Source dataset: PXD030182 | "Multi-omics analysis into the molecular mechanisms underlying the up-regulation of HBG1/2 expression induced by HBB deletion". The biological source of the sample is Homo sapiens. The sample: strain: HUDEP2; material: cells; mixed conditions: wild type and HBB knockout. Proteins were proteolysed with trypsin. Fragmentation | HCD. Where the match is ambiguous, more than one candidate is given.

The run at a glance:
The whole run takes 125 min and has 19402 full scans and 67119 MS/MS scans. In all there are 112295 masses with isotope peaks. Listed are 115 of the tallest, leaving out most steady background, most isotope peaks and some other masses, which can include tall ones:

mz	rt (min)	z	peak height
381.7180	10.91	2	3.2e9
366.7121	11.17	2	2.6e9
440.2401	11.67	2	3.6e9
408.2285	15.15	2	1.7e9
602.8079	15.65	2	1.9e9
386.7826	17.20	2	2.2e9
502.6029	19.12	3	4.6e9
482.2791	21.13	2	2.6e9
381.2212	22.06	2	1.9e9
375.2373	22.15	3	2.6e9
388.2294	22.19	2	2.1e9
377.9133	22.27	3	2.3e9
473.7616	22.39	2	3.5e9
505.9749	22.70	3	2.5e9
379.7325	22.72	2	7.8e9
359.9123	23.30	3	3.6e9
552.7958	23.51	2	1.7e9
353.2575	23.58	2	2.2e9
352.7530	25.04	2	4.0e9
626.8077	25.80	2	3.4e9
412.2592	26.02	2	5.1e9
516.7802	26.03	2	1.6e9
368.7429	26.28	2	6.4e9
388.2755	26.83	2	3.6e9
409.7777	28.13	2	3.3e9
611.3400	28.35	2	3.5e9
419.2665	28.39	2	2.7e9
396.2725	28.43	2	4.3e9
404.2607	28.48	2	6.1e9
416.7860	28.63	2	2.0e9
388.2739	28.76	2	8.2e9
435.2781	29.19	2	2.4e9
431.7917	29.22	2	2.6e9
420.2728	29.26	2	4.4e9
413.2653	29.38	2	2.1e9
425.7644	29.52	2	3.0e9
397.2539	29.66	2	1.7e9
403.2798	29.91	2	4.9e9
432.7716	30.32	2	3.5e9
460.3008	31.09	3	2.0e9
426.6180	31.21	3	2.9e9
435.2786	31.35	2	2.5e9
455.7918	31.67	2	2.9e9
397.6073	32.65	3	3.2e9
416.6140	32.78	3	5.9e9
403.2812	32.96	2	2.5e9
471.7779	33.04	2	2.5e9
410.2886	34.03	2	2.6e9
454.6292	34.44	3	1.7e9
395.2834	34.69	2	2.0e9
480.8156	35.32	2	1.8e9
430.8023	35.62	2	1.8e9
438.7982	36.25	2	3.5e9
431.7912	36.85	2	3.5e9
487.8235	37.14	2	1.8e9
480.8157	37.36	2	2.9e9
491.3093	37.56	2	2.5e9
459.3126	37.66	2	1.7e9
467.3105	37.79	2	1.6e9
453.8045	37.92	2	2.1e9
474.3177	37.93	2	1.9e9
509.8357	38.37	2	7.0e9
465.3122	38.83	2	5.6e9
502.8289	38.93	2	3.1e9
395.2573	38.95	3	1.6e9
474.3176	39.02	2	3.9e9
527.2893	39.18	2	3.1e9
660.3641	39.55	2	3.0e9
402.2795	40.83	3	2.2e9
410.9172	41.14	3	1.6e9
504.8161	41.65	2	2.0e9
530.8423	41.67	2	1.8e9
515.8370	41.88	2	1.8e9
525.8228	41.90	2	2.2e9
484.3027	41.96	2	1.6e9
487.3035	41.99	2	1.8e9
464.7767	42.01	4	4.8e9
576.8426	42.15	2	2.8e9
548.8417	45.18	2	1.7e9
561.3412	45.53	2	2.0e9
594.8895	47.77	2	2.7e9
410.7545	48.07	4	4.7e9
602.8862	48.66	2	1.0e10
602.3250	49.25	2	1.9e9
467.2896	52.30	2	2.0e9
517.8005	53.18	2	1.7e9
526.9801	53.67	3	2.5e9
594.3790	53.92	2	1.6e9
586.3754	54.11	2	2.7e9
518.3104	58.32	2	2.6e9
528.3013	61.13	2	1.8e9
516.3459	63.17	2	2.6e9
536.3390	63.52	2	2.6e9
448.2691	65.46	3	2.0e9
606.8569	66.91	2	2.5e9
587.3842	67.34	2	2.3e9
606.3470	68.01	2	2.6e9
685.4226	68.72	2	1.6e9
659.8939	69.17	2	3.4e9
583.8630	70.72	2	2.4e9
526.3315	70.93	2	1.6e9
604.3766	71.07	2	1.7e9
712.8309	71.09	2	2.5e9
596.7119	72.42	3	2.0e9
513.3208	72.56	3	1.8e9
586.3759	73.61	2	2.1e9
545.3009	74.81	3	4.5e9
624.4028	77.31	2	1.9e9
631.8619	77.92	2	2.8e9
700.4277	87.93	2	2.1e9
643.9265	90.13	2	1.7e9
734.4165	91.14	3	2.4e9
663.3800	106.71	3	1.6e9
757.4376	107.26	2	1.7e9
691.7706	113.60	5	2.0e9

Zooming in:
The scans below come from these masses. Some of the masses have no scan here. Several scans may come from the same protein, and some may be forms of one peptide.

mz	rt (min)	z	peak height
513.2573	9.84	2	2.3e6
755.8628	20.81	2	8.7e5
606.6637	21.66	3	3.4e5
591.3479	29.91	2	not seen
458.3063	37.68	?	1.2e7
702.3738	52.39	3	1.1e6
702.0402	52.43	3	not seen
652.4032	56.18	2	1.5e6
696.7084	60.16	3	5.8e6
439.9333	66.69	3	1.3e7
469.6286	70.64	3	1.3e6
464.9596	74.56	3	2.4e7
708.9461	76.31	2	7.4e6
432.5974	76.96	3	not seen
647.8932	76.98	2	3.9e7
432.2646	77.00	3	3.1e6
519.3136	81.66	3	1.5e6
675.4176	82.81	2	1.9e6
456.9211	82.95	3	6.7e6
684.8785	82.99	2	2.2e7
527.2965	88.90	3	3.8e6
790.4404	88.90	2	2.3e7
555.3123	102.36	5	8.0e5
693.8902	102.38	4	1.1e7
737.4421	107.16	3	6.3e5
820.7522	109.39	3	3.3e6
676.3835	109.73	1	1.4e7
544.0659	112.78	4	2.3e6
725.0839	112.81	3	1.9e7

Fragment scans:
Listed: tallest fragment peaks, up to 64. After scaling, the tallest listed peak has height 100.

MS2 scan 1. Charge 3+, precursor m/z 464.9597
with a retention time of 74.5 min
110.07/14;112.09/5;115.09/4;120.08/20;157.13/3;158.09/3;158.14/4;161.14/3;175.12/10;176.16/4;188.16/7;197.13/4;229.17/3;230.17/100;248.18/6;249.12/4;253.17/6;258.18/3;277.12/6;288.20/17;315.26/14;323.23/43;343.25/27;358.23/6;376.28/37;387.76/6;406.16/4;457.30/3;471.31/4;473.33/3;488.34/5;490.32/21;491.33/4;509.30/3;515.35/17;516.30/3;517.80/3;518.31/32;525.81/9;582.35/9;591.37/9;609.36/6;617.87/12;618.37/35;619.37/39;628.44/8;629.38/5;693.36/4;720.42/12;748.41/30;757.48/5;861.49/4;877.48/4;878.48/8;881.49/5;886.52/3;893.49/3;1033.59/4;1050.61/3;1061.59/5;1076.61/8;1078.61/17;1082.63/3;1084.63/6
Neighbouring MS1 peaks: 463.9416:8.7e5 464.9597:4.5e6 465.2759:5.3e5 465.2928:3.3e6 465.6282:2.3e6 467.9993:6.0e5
Leading candidate: [TMT6plex]-IFEEIRK[TMT6plex] [secure, 99%]
Peak identities:
y_1 376.28
y_3 2+ 323.23
y_4 2+ 387.76
y_6 1050.61
y_6 2+ 525.81
b_1 343.25
b_2 490.32
b_3 619.37
b_4 748.41
b_5 861.49
b_6 2+ 509.30
y_2-NH3 515.35
y_2-NH3 2+ 258.18
y_3-NH3 628.44
y_4-NH3 757.48
y_5-NH3 886.52
y_6-NH3 1033.59
a_1 315.26
a_3 591.37
a_4 720.42
int FE-CO 249.12
int FE 277.12
int FEE 406.16
R-NH3 immonium 112.09
F immonium 120.08
whole tag 230.17

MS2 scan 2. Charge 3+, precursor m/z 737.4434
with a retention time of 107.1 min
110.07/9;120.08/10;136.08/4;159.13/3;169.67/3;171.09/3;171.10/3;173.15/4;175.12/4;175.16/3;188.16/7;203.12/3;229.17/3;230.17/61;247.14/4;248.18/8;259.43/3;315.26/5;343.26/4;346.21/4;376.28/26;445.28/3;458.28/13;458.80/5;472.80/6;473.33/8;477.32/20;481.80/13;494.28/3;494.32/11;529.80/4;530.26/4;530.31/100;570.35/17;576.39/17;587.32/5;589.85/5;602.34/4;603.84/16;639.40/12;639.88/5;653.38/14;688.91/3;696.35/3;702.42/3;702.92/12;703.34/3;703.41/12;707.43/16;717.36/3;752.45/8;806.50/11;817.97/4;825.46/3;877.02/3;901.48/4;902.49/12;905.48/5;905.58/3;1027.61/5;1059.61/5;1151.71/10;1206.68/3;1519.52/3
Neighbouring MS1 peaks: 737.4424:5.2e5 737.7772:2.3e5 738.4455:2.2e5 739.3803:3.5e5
Leading candidate: [TMT6plex]-IDEK[TMT6plex]N[Deamidated]FVVVMVTK[TMT6plex] [secure, 99%]
Peak identities:
y_1 376.28
y_2 477.32
y_3 576.39
y_4 707.43
y_5 806.50
y_8 1151.71
y_11 2+ 877.02
b_1 343.26
b_2 458.28
b_3 587.32
b_4 2+ 472.80
b_5 1059.61
b_5 2+ 530.31
b_6 1206.68
b_6 2+ 603.84
b_7 2+ 653.38
b_8 2+ 702.92
b_9 2+ 752.45
b_10 2+ 817.97
a_1 315.26
int FV 247.14
int FVV 346.21
int FVVV 445.28
int DEK[TMT6plex] 602.34
int DEK[TMT6plex]N[Deamidated] 717.36
F immonium 120.08
whole tag 230.17
b_8 2+ 13C 703.41

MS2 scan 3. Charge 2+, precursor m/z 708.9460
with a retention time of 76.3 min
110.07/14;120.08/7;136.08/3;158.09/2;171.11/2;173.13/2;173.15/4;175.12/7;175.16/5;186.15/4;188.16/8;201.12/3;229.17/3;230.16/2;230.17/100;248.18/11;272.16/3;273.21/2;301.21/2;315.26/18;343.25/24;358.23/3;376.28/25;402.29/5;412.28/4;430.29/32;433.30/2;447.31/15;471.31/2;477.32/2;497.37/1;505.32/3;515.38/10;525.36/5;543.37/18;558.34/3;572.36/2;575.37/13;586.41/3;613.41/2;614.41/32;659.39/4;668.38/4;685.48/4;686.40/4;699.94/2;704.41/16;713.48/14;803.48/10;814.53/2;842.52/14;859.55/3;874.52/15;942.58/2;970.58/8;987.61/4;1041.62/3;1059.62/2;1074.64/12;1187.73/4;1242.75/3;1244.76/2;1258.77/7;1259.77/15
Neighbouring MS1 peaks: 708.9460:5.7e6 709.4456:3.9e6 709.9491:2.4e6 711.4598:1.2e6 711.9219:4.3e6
Leading candidate: [TMT6plex]-LSIAVEQAK[TMT6plex] [secure, 99%]
Peak identities:
y_1 376.28
y_2 447.31
y_3 575.37
y_4 704.41
y_5 803.48
y_6 874.52
y_7 987.61
y_8 1074.64
b_1 343.25
b_2 430.29
b_3 543.37
b_4 614.41
b_5 713.48
b_6 842.52
b_7 970.58
b_8 1041.62
y_3-NH3 558.34
y_4-H2O 686.40
b_2-H2O 412.28
b_3-H2O 525.36
a_1 315.26
a_2 402.29
a_3 515.38
a_4 586.41
a_5 685.48
a_6 814.53
a_7 942.58
prec-H2O 2+ 699.94
int AV 171.11
int SI-CO 173.13
int SI 201.12
int SIA 272.16
whole tag 230.17

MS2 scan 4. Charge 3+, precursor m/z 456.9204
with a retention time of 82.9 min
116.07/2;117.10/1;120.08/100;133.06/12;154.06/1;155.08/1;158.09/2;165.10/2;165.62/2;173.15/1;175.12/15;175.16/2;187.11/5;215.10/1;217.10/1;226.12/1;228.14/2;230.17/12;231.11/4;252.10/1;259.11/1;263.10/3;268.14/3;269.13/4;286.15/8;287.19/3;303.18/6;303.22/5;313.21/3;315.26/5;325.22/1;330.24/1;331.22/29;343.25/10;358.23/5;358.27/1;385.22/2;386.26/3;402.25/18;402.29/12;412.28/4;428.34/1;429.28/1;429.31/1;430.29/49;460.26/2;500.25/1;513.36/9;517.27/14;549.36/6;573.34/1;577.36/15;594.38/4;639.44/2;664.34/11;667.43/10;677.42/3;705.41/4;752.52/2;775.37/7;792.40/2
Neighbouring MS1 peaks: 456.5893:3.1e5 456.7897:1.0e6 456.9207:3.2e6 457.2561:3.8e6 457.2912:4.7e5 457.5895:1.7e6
Leading candidate: [TMT6plex]-TVFQFDVQR [secure, 99%]
Peak identities:
y_1 175.12
y_2 303.18
y_3 402.25
y_4 517.27
y_5 664.34
y_6 792.40
b_1 331.22
b_2 430.29
b_3 577.36
b_4 705.41
y_1-NH3 158.09
y_2-NH3 286.15
y_3-NH3 385.22
y_4-NH3 500.25
y_6-NH3 775.37
b_2-H2O 412.28
a_1 303.22
a_2 402.29
a_3 549.36
a_4 677.42
int DV-CO 187.11
int DV 215.10
int VQ 228.14
int FD 263.10
F immonium 120.08
whole tag 230.17

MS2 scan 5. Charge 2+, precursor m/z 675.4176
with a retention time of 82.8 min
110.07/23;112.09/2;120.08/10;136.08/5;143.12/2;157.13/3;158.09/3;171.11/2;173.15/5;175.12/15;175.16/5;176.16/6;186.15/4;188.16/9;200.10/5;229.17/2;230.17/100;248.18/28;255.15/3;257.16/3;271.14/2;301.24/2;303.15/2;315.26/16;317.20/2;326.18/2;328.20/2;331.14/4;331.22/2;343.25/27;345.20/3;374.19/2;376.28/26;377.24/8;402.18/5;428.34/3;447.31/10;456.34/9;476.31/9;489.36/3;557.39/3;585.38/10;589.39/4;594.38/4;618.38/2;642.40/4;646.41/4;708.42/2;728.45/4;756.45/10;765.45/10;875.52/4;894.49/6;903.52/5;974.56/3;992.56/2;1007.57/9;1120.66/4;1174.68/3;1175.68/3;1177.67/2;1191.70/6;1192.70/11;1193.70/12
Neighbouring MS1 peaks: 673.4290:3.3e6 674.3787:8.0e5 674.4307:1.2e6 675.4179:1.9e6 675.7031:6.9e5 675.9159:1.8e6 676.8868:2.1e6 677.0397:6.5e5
Leading candidate: [TMT6plex]-LLEGNFAK[TMT6plex] [secure, 99%]
Peak identities:
y_1 376.28
y_2 447.31
y_3 594.38
y_4 708.42
y_5 765.45
y_6 894.49
y_7 1007.57
b_1 343.25
b_2 456.34
b_3 585.38
b_4 642.40
b_5 756.45
b_6 903.52
b_7 974.56
a_1 315.26
a_2 428.34
a_3 557.39
a_5 728.45
a_6 875.52
F immonium 120.08
whole tag 230.17

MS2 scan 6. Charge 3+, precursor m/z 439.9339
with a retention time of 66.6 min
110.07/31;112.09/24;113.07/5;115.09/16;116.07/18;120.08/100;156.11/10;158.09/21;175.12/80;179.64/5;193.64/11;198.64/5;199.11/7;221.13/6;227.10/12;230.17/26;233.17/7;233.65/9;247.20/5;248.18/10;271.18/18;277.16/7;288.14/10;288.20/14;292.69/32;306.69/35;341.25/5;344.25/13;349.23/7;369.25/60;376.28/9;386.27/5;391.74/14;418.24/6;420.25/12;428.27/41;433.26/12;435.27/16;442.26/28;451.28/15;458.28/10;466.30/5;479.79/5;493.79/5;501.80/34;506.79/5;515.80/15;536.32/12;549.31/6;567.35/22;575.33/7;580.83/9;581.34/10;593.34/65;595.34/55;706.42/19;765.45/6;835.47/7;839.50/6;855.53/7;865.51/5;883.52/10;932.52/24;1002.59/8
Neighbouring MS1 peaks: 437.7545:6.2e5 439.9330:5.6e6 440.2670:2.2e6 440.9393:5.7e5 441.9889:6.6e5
Leading candidate: [TMT6plex]-RPEIGTFLR [secure, 99%]
Peak identities:
y_1 175.12
y_2 288.20
y_3 435.27
y_4 536.32
y_5 593.34
y_6 706.42
y_7 835.47
y_8 932.52
b_1 386.27
b_1 2+ 193.64
b_3 2+ 306.69
b_5 2+ 391.74
b_6 883.52
b_6 2+ 442.26
b_7 2+ 515.80
y_1-NH3 158.09
y_2-NH3 271.18
y_5-H2O 575.33
b_2-NH3 466.30
b_2-NH3 2+ 233.65
b_3-NH3 595.34
b_5-NH3 765.45
b_6-H2O 865.51
b_6-H2O 2+ 433.26
b_7-H2O 2+ 506.79
a_6 855.53
int PE-CO 199.11
int PE 227.10
R-NH3 immonium 112.09
F immonium 120.08
whole tag 230.17

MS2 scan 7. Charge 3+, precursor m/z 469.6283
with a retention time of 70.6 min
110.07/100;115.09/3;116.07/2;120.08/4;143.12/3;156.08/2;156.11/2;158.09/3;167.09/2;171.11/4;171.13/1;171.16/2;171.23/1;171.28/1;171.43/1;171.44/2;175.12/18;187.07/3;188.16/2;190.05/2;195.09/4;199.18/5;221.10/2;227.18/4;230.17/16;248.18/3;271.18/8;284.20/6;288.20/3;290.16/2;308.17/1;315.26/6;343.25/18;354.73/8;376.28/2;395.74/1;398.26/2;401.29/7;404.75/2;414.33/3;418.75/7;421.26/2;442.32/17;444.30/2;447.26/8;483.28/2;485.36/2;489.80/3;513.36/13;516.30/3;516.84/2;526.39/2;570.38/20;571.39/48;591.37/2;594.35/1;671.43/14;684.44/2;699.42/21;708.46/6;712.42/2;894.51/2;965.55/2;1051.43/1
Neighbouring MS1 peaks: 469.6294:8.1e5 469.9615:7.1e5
Leading candidate: [TMT6plex]-LVAGEHGLIIR [secure, 99%]
Peak identities:
y_1 175.12
y_2 288.20
y_3 401.29
y_5 571.39
y_6 708.46
y_6 2+ 354.73
y_8 894.51
y_9 965.55
y_9 2+ 483.28
b_1 343.25
b_2 442.32
b_3 513.36
b_4 570.38
b_5 699.42
b_6 2+ 418.75
b_7 2+ 447.26
y_1-NH3 158.09
y_2-NH3 271.18
a_1 315.26
a_2 414.33
a_3 485.36
a_5 671.43
int VA-CO 143.12
int HG-CO 167.09
int VA 171.11
int GE 187.07
int HG 195.09
int LI-CO 199.18
int LI 227.18
int GLI 284.20
int HGL 308.17
int HGLI 421.26
H immonium 110.07
whole tag 230.17

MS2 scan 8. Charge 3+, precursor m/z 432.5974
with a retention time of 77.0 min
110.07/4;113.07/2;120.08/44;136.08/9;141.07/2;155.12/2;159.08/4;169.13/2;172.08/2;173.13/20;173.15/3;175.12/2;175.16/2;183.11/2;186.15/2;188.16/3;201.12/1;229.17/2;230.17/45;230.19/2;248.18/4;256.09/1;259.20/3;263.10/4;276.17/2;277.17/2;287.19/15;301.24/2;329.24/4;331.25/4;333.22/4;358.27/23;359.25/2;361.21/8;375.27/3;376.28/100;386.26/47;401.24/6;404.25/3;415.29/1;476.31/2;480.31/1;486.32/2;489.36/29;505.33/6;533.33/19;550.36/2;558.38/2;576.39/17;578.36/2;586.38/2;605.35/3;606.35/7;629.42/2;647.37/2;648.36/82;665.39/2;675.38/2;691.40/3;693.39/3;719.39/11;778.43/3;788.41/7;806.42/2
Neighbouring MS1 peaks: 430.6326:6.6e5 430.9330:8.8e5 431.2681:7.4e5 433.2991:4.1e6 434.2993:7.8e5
Leading candidate: [TMT6plex]-GVFDASLK[TMT6plex] at M+1 [secure, 99%]
Peak identities:
y_1 376.28
y_2 489.36
y_3 576.39
b_1 287.19
b_2 386.26
b_3 533.33
b_4 648.36
b_5 719.39
b_6 806.42
y_1-NH3 359.25
y_3-H2O 558.38
y_4-H2O 629.42
b_6-H2O 788.41
a_1 259.20
a_2 358.27
a_3 505.33
a_5 691.40
a_6 778.43
int AS-H2O 141.07
int AS 159.08
int SL-CO 173.13
int SL-H2O 183.11
int SL 201.12
int FD 263.10
F immonium 120.08
whole tag 230.17

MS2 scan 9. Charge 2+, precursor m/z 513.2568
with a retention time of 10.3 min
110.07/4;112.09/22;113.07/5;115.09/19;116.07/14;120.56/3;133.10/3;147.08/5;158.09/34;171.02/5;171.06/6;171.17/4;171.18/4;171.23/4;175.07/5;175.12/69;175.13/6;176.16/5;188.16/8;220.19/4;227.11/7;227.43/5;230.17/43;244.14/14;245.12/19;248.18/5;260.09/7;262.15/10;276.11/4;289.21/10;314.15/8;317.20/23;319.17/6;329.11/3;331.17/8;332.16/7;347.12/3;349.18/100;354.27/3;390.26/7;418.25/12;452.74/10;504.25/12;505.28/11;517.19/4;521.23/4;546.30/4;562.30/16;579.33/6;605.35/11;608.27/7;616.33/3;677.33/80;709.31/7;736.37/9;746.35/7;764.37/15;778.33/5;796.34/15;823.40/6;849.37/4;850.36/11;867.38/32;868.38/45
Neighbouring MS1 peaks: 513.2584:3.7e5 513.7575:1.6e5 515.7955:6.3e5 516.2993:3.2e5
Leading candidate: [TMT6plex]-STSGDSSR [secure, 99%]
Peak identities:
y_1 175.12
y_2 262.15
y_3 349.18
y_5 521.23
y_6 608.27
y_7 709.31
b_1 317.20
b_2 418.25
b_3 505.28
b_4 562.30
b_5 677.33
b_6 764.37
y_1-NH3 158.09
y_2-H2O 244.14
y_2-NH3 245.12
y_3-H2O 331.17
y_3-NH3 332.16
b_6-H2O 746.35
a_1 289.21
a_2 390.26
a_6 736.37
prec-H2O 2+ 504.25
int SS-CO 147.08
int SS 175.07
int SGD 260.09
int SGDS 347.12
R-NH3 immonium 112.09
whole tag 230.17

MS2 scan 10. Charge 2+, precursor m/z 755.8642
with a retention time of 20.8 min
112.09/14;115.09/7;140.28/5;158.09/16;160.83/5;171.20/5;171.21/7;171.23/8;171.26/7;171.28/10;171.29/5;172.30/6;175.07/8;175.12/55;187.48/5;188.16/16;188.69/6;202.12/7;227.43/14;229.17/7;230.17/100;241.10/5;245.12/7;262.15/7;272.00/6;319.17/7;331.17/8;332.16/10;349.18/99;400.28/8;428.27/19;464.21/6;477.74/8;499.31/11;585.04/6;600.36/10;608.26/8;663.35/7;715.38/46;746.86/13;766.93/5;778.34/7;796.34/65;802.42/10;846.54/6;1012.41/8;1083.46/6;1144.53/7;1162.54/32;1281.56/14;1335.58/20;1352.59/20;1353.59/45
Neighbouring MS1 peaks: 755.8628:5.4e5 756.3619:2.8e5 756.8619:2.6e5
Against scan 9, the neutral mass is about 485.21 Da heavier. The peaks in common include scan 9's y_1, y_2, y_3 and y_6. Moved by the same mass: scan 9's b_1 to 802.42 (b_6 here), b_5 to 1162.54 (b_10 here).
Leading candidate: [TMT6plex]-PTATDSTSGDSSR [secure, 99%]
Peak identities:
y_1 175.12
y_2 262.15
y_3 349.18
y_4 464.21
y_6 608.26
y_8 796.34
y_10 1012.41
y_11 1083.46
b_2 428.27
b_3 499.31
b_4 600.36
b_5 715.38
b_6 802.42
b_10 1162.54
y_1-NH3 158.09
y_2-NH3 245.12
y_3-H2O 331.17
y_3-NH3 332.16
y_8-H2O 778.34
b_10-H2O 1144.53
a_2 400.28
prec-H2O 2+ 746.86
int SS 175.07
R-NH3 immonium 112.09
whole tag 230.17

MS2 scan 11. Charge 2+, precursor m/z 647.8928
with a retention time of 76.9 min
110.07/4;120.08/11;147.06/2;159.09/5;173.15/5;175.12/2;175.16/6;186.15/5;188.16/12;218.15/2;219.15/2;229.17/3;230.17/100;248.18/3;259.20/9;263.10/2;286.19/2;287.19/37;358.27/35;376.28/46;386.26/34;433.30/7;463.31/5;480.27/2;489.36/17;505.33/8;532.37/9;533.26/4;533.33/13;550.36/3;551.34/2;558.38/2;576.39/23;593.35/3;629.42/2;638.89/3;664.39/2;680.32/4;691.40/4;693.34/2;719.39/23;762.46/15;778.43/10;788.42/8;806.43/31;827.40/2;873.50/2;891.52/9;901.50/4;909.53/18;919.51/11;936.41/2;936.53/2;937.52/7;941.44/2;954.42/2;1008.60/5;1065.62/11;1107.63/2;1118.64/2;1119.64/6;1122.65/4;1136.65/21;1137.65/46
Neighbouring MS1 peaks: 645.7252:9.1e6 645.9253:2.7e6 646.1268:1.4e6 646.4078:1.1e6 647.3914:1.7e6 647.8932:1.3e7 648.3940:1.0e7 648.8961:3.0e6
Leading candidate: [TMT6plex]-GVFDASLK[TMT6plex] [secure, 99%]
Peak identities:
y_1 376.28
y_2 489.36
y_3 576.39
y_5 762.46
y_6 909.53
y_7 1008.60
b_1 287.19
b_2 386.26
b_3 533.33
b_5 719.39
b_6 806.43
b_7 919.51
y_3-H2O 558.38
y_4-H2O 629.42
y_6-H2O 891.52
b_6-H2O 788.42
b_7-H2O 901.50
a_1 259.20
a_2 358.27
a_3 505.33
a_5 691.40
a_6 778.43
prec-H2O 2+ 638.89
int FD 263.10
F immonium 120.08
whole tag 230.17

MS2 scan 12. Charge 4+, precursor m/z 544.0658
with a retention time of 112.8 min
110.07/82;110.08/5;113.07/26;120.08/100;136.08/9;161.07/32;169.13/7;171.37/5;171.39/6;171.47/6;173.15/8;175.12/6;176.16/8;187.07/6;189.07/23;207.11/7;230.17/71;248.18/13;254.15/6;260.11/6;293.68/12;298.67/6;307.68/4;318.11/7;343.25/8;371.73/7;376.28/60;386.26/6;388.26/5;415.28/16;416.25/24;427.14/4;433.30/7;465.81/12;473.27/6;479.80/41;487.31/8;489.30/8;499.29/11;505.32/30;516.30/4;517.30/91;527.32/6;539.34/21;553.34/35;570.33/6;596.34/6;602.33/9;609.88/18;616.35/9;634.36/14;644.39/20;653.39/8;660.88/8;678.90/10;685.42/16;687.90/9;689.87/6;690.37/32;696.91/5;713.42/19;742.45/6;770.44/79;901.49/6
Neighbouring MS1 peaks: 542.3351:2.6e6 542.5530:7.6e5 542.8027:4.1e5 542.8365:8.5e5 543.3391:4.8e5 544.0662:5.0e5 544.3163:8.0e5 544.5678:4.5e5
Leading candidate: [TMT6plex]-K[TMT6plex]IEEFLSSFEEK[TMT6plex] [secure, 99%]
Peak identities:
y_1 376.28
y_2 505.32
y_3 634.36
b_3 2+ 415.28
b_4 2+ 479.80
b_5 2+ 553.34
b_6 2+ 609.88
b_7 2+ 653.39
b_8 2+ 696.91
b_9 2+ 770.44
y_2-H2O 487.31
y_3-H2O 616.35
b_7-H2O 2+ 644.39
b_8-H2O 2+ 687.90
F immonium 120.08
whole tag 230.17

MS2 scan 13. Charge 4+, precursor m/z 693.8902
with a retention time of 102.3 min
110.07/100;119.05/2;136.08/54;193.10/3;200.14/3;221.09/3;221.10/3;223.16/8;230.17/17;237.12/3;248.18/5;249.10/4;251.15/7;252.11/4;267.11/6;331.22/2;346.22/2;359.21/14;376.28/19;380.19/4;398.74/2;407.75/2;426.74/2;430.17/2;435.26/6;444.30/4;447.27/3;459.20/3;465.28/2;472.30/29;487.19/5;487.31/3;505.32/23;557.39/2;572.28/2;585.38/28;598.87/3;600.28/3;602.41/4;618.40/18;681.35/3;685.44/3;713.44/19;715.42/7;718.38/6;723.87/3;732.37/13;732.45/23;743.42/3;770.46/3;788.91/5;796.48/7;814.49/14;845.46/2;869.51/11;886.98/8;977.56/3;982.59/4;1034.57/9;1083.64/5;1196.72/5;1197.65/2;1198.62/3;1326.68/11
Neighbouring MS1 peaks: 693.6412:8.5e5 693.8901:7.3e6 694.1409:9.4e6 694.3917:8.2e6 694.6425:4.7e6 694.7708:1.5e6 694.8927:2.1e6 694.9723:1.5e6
Leading candidate: [TMT6plex]-EILQTYGYEHILTLHNLEK[TMT6plex] [secure, 99%]
Peak identities:
y_1 376.28
y_2 505.32
y_3 618.40
y_4 732.45
y_5 869.51
y_5 2+ 435.26
y_6 982.59
y_7 1083.64
y_8 1196.72
y_8 2+ 598.87
b_1 359.21
b_2 472.30
b_3 585.38
b_4 713.44
b_5 814.49
b_6 977.56
b_7 1034.57
b_8 1197.65
b_9 1326.68
b_10 2+ 732.37
b_11 2+ 788.91
b_12 2+ 845.46
y_2-H2O 487.31
y_4-NH3 715.42
y_5-NH3 2+ 426.74
b_5-H2O 796.48
b_10-NH3 2+ 723.87
b_13-H2O 2+ 886.98
a_1 331.22
a_2 444.30
a_3 557.39
a_4 685.44
int YG-CO 193.10
int YG 221.09
int HI-CO 223.16
int EH-H2O 249.10
int HI 251.15
int HN 252.11
int EH 267.11
int EHI 380.19
int YEH 430.17
int HILT 465.28
int GYEH 487.19
H immonium 110.07
Y immonium 136.08
whole tag 230.17

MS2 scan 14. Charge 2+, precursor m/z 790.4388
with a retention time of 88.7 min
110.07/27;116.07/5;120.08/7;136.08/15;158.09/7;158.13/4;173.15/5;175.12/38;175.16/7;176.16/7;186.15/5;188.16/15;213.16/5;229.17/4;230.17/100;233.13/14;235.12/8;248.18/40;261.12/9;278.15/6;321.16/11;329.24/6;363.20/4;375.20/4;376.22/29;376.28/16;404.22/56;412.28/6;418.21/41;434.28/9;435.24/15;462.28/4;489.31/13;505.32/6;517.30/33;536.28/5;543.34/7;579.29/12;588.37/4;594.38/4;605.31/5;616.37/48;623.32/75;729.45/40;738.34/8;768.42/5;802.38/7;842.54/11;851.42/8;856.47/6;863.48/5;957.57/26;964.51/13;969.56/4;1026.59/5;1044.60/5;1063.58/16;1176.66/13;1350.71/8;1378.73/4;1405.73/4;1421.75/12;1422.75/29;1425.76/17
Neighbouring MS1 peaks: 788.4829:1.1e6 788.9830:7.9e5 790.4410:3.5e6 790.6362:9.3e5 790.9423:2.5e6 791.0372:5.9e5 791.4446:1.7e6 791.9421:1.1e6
Leading candidate: [+229.1629]-C[+71.0371]IVLIDSTPYR [probable, 90%]
Peak identities:
y_1 175.12
y_3 435.24
y_4 536.28
y_5 623.32
y_6 738.34
y_7 851.42
y_8 964.51
y_9 1063.58
y_10 1176.66
b_1 404.22
b_2 517.30
b_3 616.37
b_4 729.45
b_5 842.54
b_6 957.57
b_7 1044.60
y_1-NH3 158.09
y_2-NH3 321.16
y_3-NH3 418.21
y_5-H2O 605.31
b_7-H2O 1026.59
a_1 376.22
a_2 489.31
a_3 588.37
int IV 213.16
int PY-CO 233.13
int PY 261.12
Y immonium 136.08
whole tag 230.17

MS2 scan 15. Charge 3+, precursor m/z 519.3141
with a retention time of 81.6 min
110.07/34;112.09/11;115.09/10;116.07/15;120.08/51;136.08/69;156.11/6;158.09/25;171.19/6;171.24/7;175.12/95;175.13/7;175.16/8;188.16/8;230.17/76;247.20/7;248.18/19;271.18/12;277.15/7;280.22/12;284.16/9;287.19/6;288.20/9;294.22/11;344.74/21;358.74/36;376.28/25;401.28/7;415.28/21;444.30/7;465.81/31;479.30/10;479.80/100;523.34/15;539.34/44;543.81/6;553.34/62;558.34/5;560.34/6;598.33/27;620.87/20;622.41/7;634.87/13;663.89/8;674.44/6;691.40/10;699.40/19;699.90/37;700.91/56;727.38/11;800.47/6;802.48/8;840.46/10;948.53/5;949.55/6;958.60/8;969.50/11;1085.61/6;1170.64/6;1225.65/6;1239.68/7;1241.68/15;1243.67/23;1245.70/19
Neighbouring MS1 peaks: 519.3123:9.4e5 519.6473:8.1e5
Leading candidate: [TMT6plex]-K[TMT6plex]ELEFYLR [secure, 99%]
Peak identities:
y_1 175.12
y_2 288.20
y_4 598.33
y_5 727.38
y_6 840.46
y_7 969.50
b_1 2+ 294.22
b_2 2+ 358.74
b_3 2+ 415.28
b_4 958.60
b_4 2+ 479.80
b_5 2+ 553.34
b_6 2+ 634.87
y_1-NH3 158.09
y_2-NH3 271.18
int YL 277.15
R-NH3 immonium 112.09
F immonium 120.08
Y immonium 136.08
whole tag 230.17

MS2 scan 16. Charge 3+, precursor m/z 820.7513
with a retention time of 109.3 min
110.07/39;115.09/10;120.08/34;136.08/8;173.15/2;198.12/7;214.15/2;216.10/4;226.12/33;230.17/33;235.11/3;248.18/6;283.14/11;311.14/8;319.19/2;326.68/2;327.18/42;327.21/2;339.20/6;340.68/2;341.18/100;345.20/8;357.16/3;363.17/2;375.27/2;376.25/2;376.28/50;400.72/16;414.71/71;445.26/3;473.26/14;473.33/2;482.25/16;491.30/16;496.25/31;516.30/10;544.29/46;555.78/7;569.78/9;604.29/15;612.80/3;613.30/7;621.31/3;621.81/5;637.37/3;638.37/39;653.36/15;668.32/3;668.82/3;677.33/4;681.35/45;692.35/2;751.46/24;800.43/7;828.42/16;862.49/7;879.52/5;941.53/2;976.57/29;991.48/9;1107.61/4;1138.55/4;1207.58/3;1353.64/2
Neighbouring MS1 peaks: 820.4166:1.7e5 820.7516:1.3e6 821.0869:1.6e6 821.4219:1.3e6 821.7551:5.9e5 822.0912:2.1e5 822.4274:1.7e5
Leading candidate: [TMT6plex]-DQAHFYFSQMPQIFDK[TMT6plex] [secure, 99%]
Peak identities:
y_1 376.28
y_2 491.30
y_3 638.37
y_4 751.46
y_5 879.52
y_6 976.57
y_7 1107.61
b_1 345.20
b_2 473.26
b_3 544.29
b_4 681.35
b_4 2+ 341.18
b_5 828.42
b_5 2+ 414.71
b_6 991.48
b_6 2+ 496.25
b_7 1138.55
b_7 2+ 569.78
b_8 2+ 613.30
b_9 1353.64
b_9 2+ 677.33
y_5-NH3 862.49
b_8-H2O 1207.58
b_8-H2O 2+ 604.29
b_9-H2O 2+ 668.32
a_2 445.26
a_3 516.30
a_4 653.36
a_5 800.43
int PQ-CO 198.12
int SQ 216.10
int PQ 226.12
int FS 235.11
int FY-CO 283.14
int FY 311.14
int PQI 339.20
int QMP 357.16
int FSQ 363.17
H immonium 110.07
F immonium 120.08
Y immonium 136.08
whole tag 230.17
b_9-H2O 2+ 13C 668.82

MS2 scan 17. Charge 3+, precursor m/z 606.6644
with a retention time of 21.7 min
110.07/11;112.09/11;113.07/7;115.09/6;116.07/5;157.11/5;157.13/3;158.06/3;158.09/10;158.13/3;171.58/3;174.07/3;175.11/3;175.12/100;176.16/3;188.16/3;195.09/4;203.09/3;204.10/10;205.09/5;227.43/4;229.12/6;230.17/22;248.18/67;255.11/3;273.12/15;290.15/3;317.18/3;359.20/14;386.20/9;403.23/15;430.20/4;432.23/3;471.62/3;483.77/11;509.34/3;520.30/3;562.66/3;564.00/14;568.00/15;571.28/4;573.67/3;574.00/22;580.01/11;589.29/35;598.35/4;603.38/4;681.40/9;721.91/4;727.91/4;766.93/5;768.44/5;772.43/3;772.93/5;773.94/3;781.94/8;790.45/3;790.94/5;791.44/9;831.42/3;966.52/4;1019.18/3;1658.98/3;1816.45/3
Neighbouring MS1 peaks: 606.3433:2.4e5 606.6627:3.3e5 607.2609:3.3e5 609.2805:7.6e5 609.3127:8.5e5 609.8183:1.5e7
Leading candidate: unassigned

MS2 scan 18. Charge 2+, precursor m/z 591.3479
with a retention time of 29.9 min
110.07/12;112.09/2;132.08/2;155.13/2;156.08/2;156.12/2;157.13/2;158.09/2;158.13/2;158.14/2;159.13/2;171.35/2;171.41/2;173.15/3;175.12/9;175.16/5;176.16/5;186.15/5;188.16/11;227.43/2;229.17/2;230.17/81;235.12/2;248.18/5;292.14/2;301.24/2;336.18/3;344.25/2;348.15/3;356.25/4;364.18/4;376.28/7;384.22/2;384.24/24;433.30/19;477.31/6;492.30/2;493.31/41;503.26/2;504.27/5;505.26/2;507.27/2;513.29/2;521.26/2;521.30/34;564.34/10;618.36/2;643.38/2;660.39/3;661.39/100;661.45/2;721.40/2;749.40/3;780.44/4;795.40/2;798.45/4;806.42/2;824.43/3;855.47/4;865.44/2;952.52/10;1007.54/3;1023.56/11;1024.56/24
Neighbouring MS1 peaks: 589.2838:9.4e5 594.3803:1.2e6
Leading candidate: [TMT6plex]-PGHPMGK[TMT6plex] [secure, 99%]
Peak identities:
y_1 376.28
y_2 433.30
y_3 564.34
y_4 661.39
y_5 798.45
y_6 855.47
b_2 384.24
b_3 521.30
b_4 618.36
b_5 749.40
b_6 806.42
y_4-H2O 643.38
a_2 356.25
a_3 493.31
a_5 721.40
int HP 235.12
int GHP 292.14
H immonium 110.07
whole tag 230.17

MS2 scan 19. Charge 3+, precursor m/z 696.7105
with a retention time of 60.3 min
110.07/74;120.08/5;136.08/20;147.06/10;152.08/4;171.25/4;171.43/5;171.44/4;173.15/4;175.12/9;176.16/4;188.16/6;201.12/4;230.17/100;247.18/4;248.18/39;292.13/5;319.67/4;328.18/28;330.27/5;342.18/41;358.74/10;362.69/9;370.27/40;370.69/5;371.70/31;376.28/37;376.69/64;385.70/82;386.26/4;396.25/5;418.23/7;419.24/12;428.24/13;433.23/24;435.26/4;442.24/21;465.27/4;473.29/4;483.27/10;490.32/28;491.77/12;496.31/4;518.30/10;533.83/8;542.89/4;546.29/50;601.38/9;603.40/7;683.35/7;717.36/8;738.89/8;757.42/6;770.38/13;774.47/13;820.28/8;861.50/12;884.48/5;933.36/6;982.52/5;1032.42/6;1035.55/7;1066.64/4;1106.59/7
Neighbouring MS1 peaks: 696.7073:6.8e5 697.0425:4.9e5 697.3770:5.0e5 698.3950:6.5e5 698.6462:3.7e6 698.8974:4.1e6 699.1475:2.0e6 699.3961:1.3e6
Leading candidate: [+229.1629]-MGQHSLVAC[+71.0371]SGNLNK[+229.1629] [probable, 90%]
Peak identities:
y_1 376.28
y_2 490.32
y_3 603.40
y_5 774.47
y_6 861.50
y_7 1035.55
y_8 1106.59
b_2 418.23
b_3 546.29
b_4 683.35
b_4 2+ 342.18
b_5 770.38
b_5 2+ 385.70
b_6 2+ 442.24
b_7 2+ 491.77
y_2-NH3 473.29
b_5-H2O 2+ 376.69
b_6-H2O 2+ 433.23
a_3 518.30
int SL 201.12
H immonium 110.07
whole tag 230.17

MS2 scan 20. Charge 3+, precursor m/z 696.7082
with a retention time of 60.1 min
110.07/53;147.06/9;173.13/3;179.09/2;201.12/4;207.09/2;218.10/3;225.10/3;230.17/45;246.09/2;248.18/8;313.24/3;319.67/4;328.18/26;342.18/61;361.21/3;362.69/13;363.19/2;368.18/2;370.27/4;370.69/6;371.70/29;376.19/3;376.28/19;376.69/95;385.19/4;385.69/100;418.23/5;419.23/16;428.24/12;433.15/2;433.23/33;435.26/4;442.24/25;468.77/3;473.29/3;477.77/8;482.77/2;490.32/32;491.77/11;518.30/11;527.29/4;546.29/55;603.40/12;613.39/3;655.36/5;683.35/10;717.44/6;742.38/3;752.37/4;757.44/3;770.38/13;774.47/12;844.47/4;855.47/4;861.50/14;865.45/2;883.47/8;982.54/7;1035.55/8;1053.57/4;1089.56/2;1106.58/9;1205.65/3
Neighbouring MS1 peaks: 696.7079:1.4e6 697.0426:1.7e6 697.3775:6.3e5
The same precursor as scan 19 and at about the same time. Recurring here: that scan's b_7 2+, y_1, y_2, y_3, y_5, y_6, y_7 and y_8.
Leading candidate: [+229.1629]-MGQHSLVAC[+71.0371]SGNLNK[+229.1629] [probable, 90%]
Peak identities:
y_1 376.28
y_2 490.32
y_3 603.40
y_4 717.44
y_5 774.47
y_6 861.50
y_7 1035.55
y_8 1106.58
y_9 1205.65
b_1 361.21
b_2 418.23
b_3 546.29
b_4 683.35
b_4 2+ 342.18
b_5 770.38
b_5 2+ 385.69
b_6 883.47
b_6 2+ 442.24
b_7 982.54
b_7 2+ 491.77
b_8 1053.57
b_8 2+ 527.29
y_2-NH3 473.29
y_5-NH3 757.44
y_6-NH3 844.47
y_8-NH3 1089.56
b_5-H2O 752.37
b_5-H2O 2+ 376.69
b_6-H2O 865.45
b_6-H2O 2+ 433.23
b_7-H2O 2+ 482.77
a_3 518.30
a_4 655.36
a_5 742.38
a_6 855.47
int SL-CO 173.13
int SL 201.12
int HS-H2O 207.09
int AC[+71.0371]-CO 218.10
int HS 225.10
int AC[+71.0371] 246.09
int C[+71.0371]SGN 433.15
H immonium 110.07
whole tag 230.17

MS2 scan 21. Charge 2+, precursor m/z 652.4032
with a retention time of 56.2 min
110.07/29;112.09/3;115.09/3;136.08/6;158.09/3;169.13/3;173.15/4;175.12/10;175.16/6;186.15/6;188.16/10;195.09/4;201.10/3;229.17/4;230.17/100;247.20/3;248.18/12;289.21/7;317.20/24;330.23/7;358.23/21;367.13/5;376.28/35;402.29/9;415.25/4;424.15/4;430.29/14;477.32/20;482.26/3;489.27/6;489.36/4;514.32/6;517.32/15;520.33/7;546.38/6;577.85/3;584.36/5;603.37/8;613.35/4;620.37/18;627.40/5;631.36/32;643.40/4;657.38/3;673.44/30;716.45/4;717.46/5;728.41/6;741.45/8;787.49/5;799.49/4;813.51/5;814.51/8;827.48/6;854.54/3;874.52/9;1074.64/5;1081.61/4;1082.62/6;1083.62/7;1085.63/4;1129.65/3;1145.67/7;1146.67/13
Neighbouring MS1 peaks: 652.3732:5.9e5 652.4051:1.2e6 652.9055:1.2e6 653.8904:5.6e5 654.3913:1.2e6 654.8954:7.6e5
Leading candidate: [TMT6plex]-SISNPVTK[TMT6plex] [secure, 99%]
Peak identities:
y_1 376.28
y_2 477.32
y_4 673.44
y_5 787.49
y_6 874.52
b_1 317.20
b_2 430.29
b_3 517.32
b_4 631.36
b_5 728.41
b_6 827.48
b_4-H2O 613.35
a_1 289.21
a_2 402.29
a_4 603.37
a_6 799.49
prec-H2O 2+ 643.40
whole tag 230.17

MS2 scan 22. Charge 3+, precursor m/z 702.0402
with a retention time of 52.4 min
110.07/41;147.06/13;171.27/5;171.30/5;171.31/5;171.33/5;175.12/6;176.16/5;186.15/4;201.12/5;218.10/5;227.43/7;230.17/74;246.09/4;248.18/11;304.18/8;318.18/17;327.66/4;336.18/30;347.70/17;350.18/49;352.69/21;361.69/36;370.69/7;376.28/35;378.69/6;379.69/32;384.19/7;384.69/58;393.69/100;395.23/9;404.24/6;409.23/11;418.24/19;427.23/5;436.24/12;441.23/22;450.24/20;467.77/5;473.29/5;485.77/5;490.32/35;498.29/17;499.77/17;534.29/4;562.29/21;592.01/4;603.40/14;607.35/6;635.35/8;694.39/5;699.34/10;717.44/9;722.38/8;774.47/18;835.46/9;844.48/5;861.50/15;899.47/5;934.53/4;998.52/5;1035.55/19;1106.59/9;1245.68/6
Against scan 19, this peptide measures about 15.99 Da heavier. The peaks in common include that scan's y_1, y_2, y_3, y_5, y_6, y_7 and y_8. Shifted by that mass, divided by the ion's charge: scan 19's b_3 to 562.29, b_4 to 699.34, b_4 2+ to 350.18, b_5 2+ to 393.69, b_6 2+ to 450.24.
Leading candidate: [+229.1629]-M[+15.9949]GQHSLVAC[+71.0371]SGNLNK[+229.1629] [probable, 90%]
Peak identities:
y_1 376.28
y_2 490.32
y_3 603.40
y_4 717.44
y_5 774.47
y_6 861.50
y_7 1035.55
y_8 1106.59
b_3 562.29
b_4 699.34
b_4 2+ 350.18
b_5 2+ 393.69
b_6 899.47
b_6 2+ 450.24
b_7 998.52
b_7 2+ 499.77
y_2-NH3 473.29
y_6-NH3 844.48
y_11-H2O 2+ 694.39
b_3-CH4SO 498.29
b_4-CH4SO 635.35
b_5-CH4SO 722.38
b_5-H2O 2+ 384.69
b_6-CH4SO 835.46
b_6-H2O 2+ 441.23
b_7-CH4SO 934.53
a_3 534.29
int SL 201.12
int AC[+71.0371]-CO 218.10
int AC[+71.0371] 246.09
H immonium 110.07
whole tag 230.17

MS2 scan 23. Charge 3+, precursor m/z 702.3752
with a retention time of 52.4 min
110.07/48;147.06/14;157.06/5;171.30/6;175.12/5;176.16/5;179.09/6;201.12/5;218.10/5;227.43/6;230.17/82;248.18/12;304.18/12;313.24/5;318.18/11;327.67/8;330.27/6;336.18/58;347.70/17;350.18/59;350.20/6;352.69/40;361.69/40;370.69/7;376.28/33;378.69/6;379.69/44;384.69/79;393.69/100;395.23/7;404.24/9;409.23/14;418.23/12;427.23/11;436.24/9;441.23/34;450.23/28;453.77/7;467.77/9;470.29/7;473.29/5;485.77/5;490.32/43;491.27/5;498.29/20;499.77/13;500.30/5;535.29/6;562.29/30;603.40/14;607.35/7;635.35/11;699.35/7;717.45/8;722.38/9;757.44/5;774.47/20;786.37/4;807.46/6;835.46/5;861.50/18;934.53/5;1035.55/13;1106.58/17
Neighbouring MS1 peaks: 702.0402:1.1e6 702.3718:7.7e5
Leading candidate: [+229.1629]-M[+15.9949]GQHSLVAC[+71.0371]SGNLNK[+229.1629] at M+1 [probable, 90%]
Peak identities:
y_1 376.28
y_2 490.32
y_3 603.40
y_4 717.45
y_5 774.47
y_6 861.50
y_7 1035.55
y_8 1106.58
b_3 562.29
b_4 699.35
b_4 2+ 350.18
b_5 786.37
b_5 2+ 393.69
b_6 2+ 450.23
b_7 2+ 499.77
b_8 2+ 535.29
y_2-NH3 473.29
y_5-NH3 757.44
b_3-CH4SO 498.29
b_4-CH4SO 635.35
b_5-CH4SO 722.38
b_5-H2O 2+ 384.69
b_6-CH4SO 835.46
b_6-H2O 2+ 441.23
b_7-CH4SO 934.53
int SL 201.12
H immonium 110.07
whole tag 230.17

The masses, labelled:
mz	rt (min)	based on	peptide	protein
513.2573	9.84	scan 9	[TMT6plex]-STSGDSSR	RAD23B
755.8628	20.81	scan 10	[TMT6plex]-PTATDSTSGDSSR	RAD23B
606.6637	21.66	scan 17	unknown	-
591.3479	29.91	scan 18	[TMT6plex]-PGHPMGK[TMT6plex]	NRDC
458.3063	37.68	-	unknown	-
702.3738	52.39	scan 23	[+229.1629]-M[+15.9949]GQHSLVAC[+71.0371]SGNLNK[+229.1629] at M+1	PARP2
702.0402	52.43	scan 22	[+229.1629]-M[+15.9949]GQHSLVAC[+71.0371]SGNLNK[+229.1629]	PARP2
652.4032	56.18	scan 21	[TMT6plex]-SISNPVTK[TMT6plex]	RNGTT
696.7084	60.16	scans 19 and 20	[+229.1629]-MGQHSLVAC[+71.0371]SGNLNK[+229.1629]	PARP2
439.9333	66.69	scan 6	[TMT6plex]-RPEIGTFLR	TMEM245
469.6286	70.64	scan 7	[TMT6plex]-LVAGEHGLIIR	NRDC
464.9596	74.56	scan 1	[TMT6plex]-IFEEIRK[TMT6plex]	NRDC
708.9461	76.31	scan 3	[TMT6plex]-LSIAVEQAK[TMT6plex]	ACTR5
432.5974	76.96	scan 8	[TMT6plex]-GVFDASLK[TMT6plex] at M+1	TMEM245
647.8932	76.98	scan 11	[TMT6plex]-GVFDASLK[TMT6plex]	TMEM245
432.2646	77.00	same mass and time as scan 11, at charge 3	[TMT6plex]-GVFDASLK[TMT6plex]	TMEM245
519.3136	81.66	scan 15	[TMT6plex]-K[TMT6plex]ELEFYLR	RPS8
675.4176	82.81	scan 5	[TMT6plex]-LLEGNFAK[TMT6plex]	RNGTT
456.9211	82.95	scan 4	[TMT6plex]-TVFQFDVQR	NRDC
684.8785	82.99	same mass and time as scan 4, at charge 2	[TMT6plex]-TVFQFDVQR	NRDC
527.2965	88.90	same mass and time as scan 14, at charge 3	[+229.1629]-C[+71.0371]IVLIDSTPYR	RPS8
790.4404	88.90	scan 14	[+229.1629]-C[+71.0371]IVLIDSTPYR	RPS8
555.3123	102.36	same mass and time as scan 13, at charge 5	[TMT6plex]-EILQTYGYEHILTLHNLEK[TMT6plex]	VPS33A
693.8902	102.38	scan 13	[TMT6plex]-EILQTYGYEHILTLHNLEK[TMT6plex]	VPS33A
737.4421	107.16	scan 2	[TMT6plex]-IDEK[TMT6plex]N[Deamidated]FVVVMVTK[TMT6plex]	RAD23B (or a close relative)
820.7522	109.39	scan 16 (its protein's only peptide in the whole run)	[TMT6plex]-DQAHFYFSQMPQIFDK[TMT6plex]	TRIP10 (rests on one peptide)
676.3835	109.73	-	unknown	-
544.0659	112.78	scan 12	[TMT6plex]-K[TMT6plex]IEEFLSSFEEK[TMT6plex]	NRDC
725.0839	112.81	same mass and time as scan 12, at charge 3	[TMT6plex]-K[TMT6plex]IEEFLSSFEEK[TMT6plex]	NRDC

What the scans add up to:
- Scans 1, 4, 7, 12 and 18: 5 peptides of Nardilysin (NRDC, O43847). These scans cover residues 272-280, 336-342, 541-547, 752-762 and 994-1005 of its 1151 residues.
- Scans 2, 9 and 10: 3 peptides of UV excision repair protein RAD23 homolog B (RAD23B, P54727). These scans cover residues 64-76 and 161-173 of its 409 residues. 1 of the peptides could also come from a close relative.
- Scans 5 and 21: 2 peptides of mRNA-capping enzyme (RNGTT, O60942). These scans cover residues 424-431 and 548-555 of its 597 residues.
- Scans 6, 8 and 11: 2 peptides of Transmembrane protein 245 (TMEM245, Q9H330). These scans cover residues 339-347 and 709-716 of its 879 residues.
- Scans 14 and 15: 2 peptides of Small ribosomal subunit protein eS8 (RPS8, P62241). These scans cover residues 100-110 and 193-200 of its 208 residues.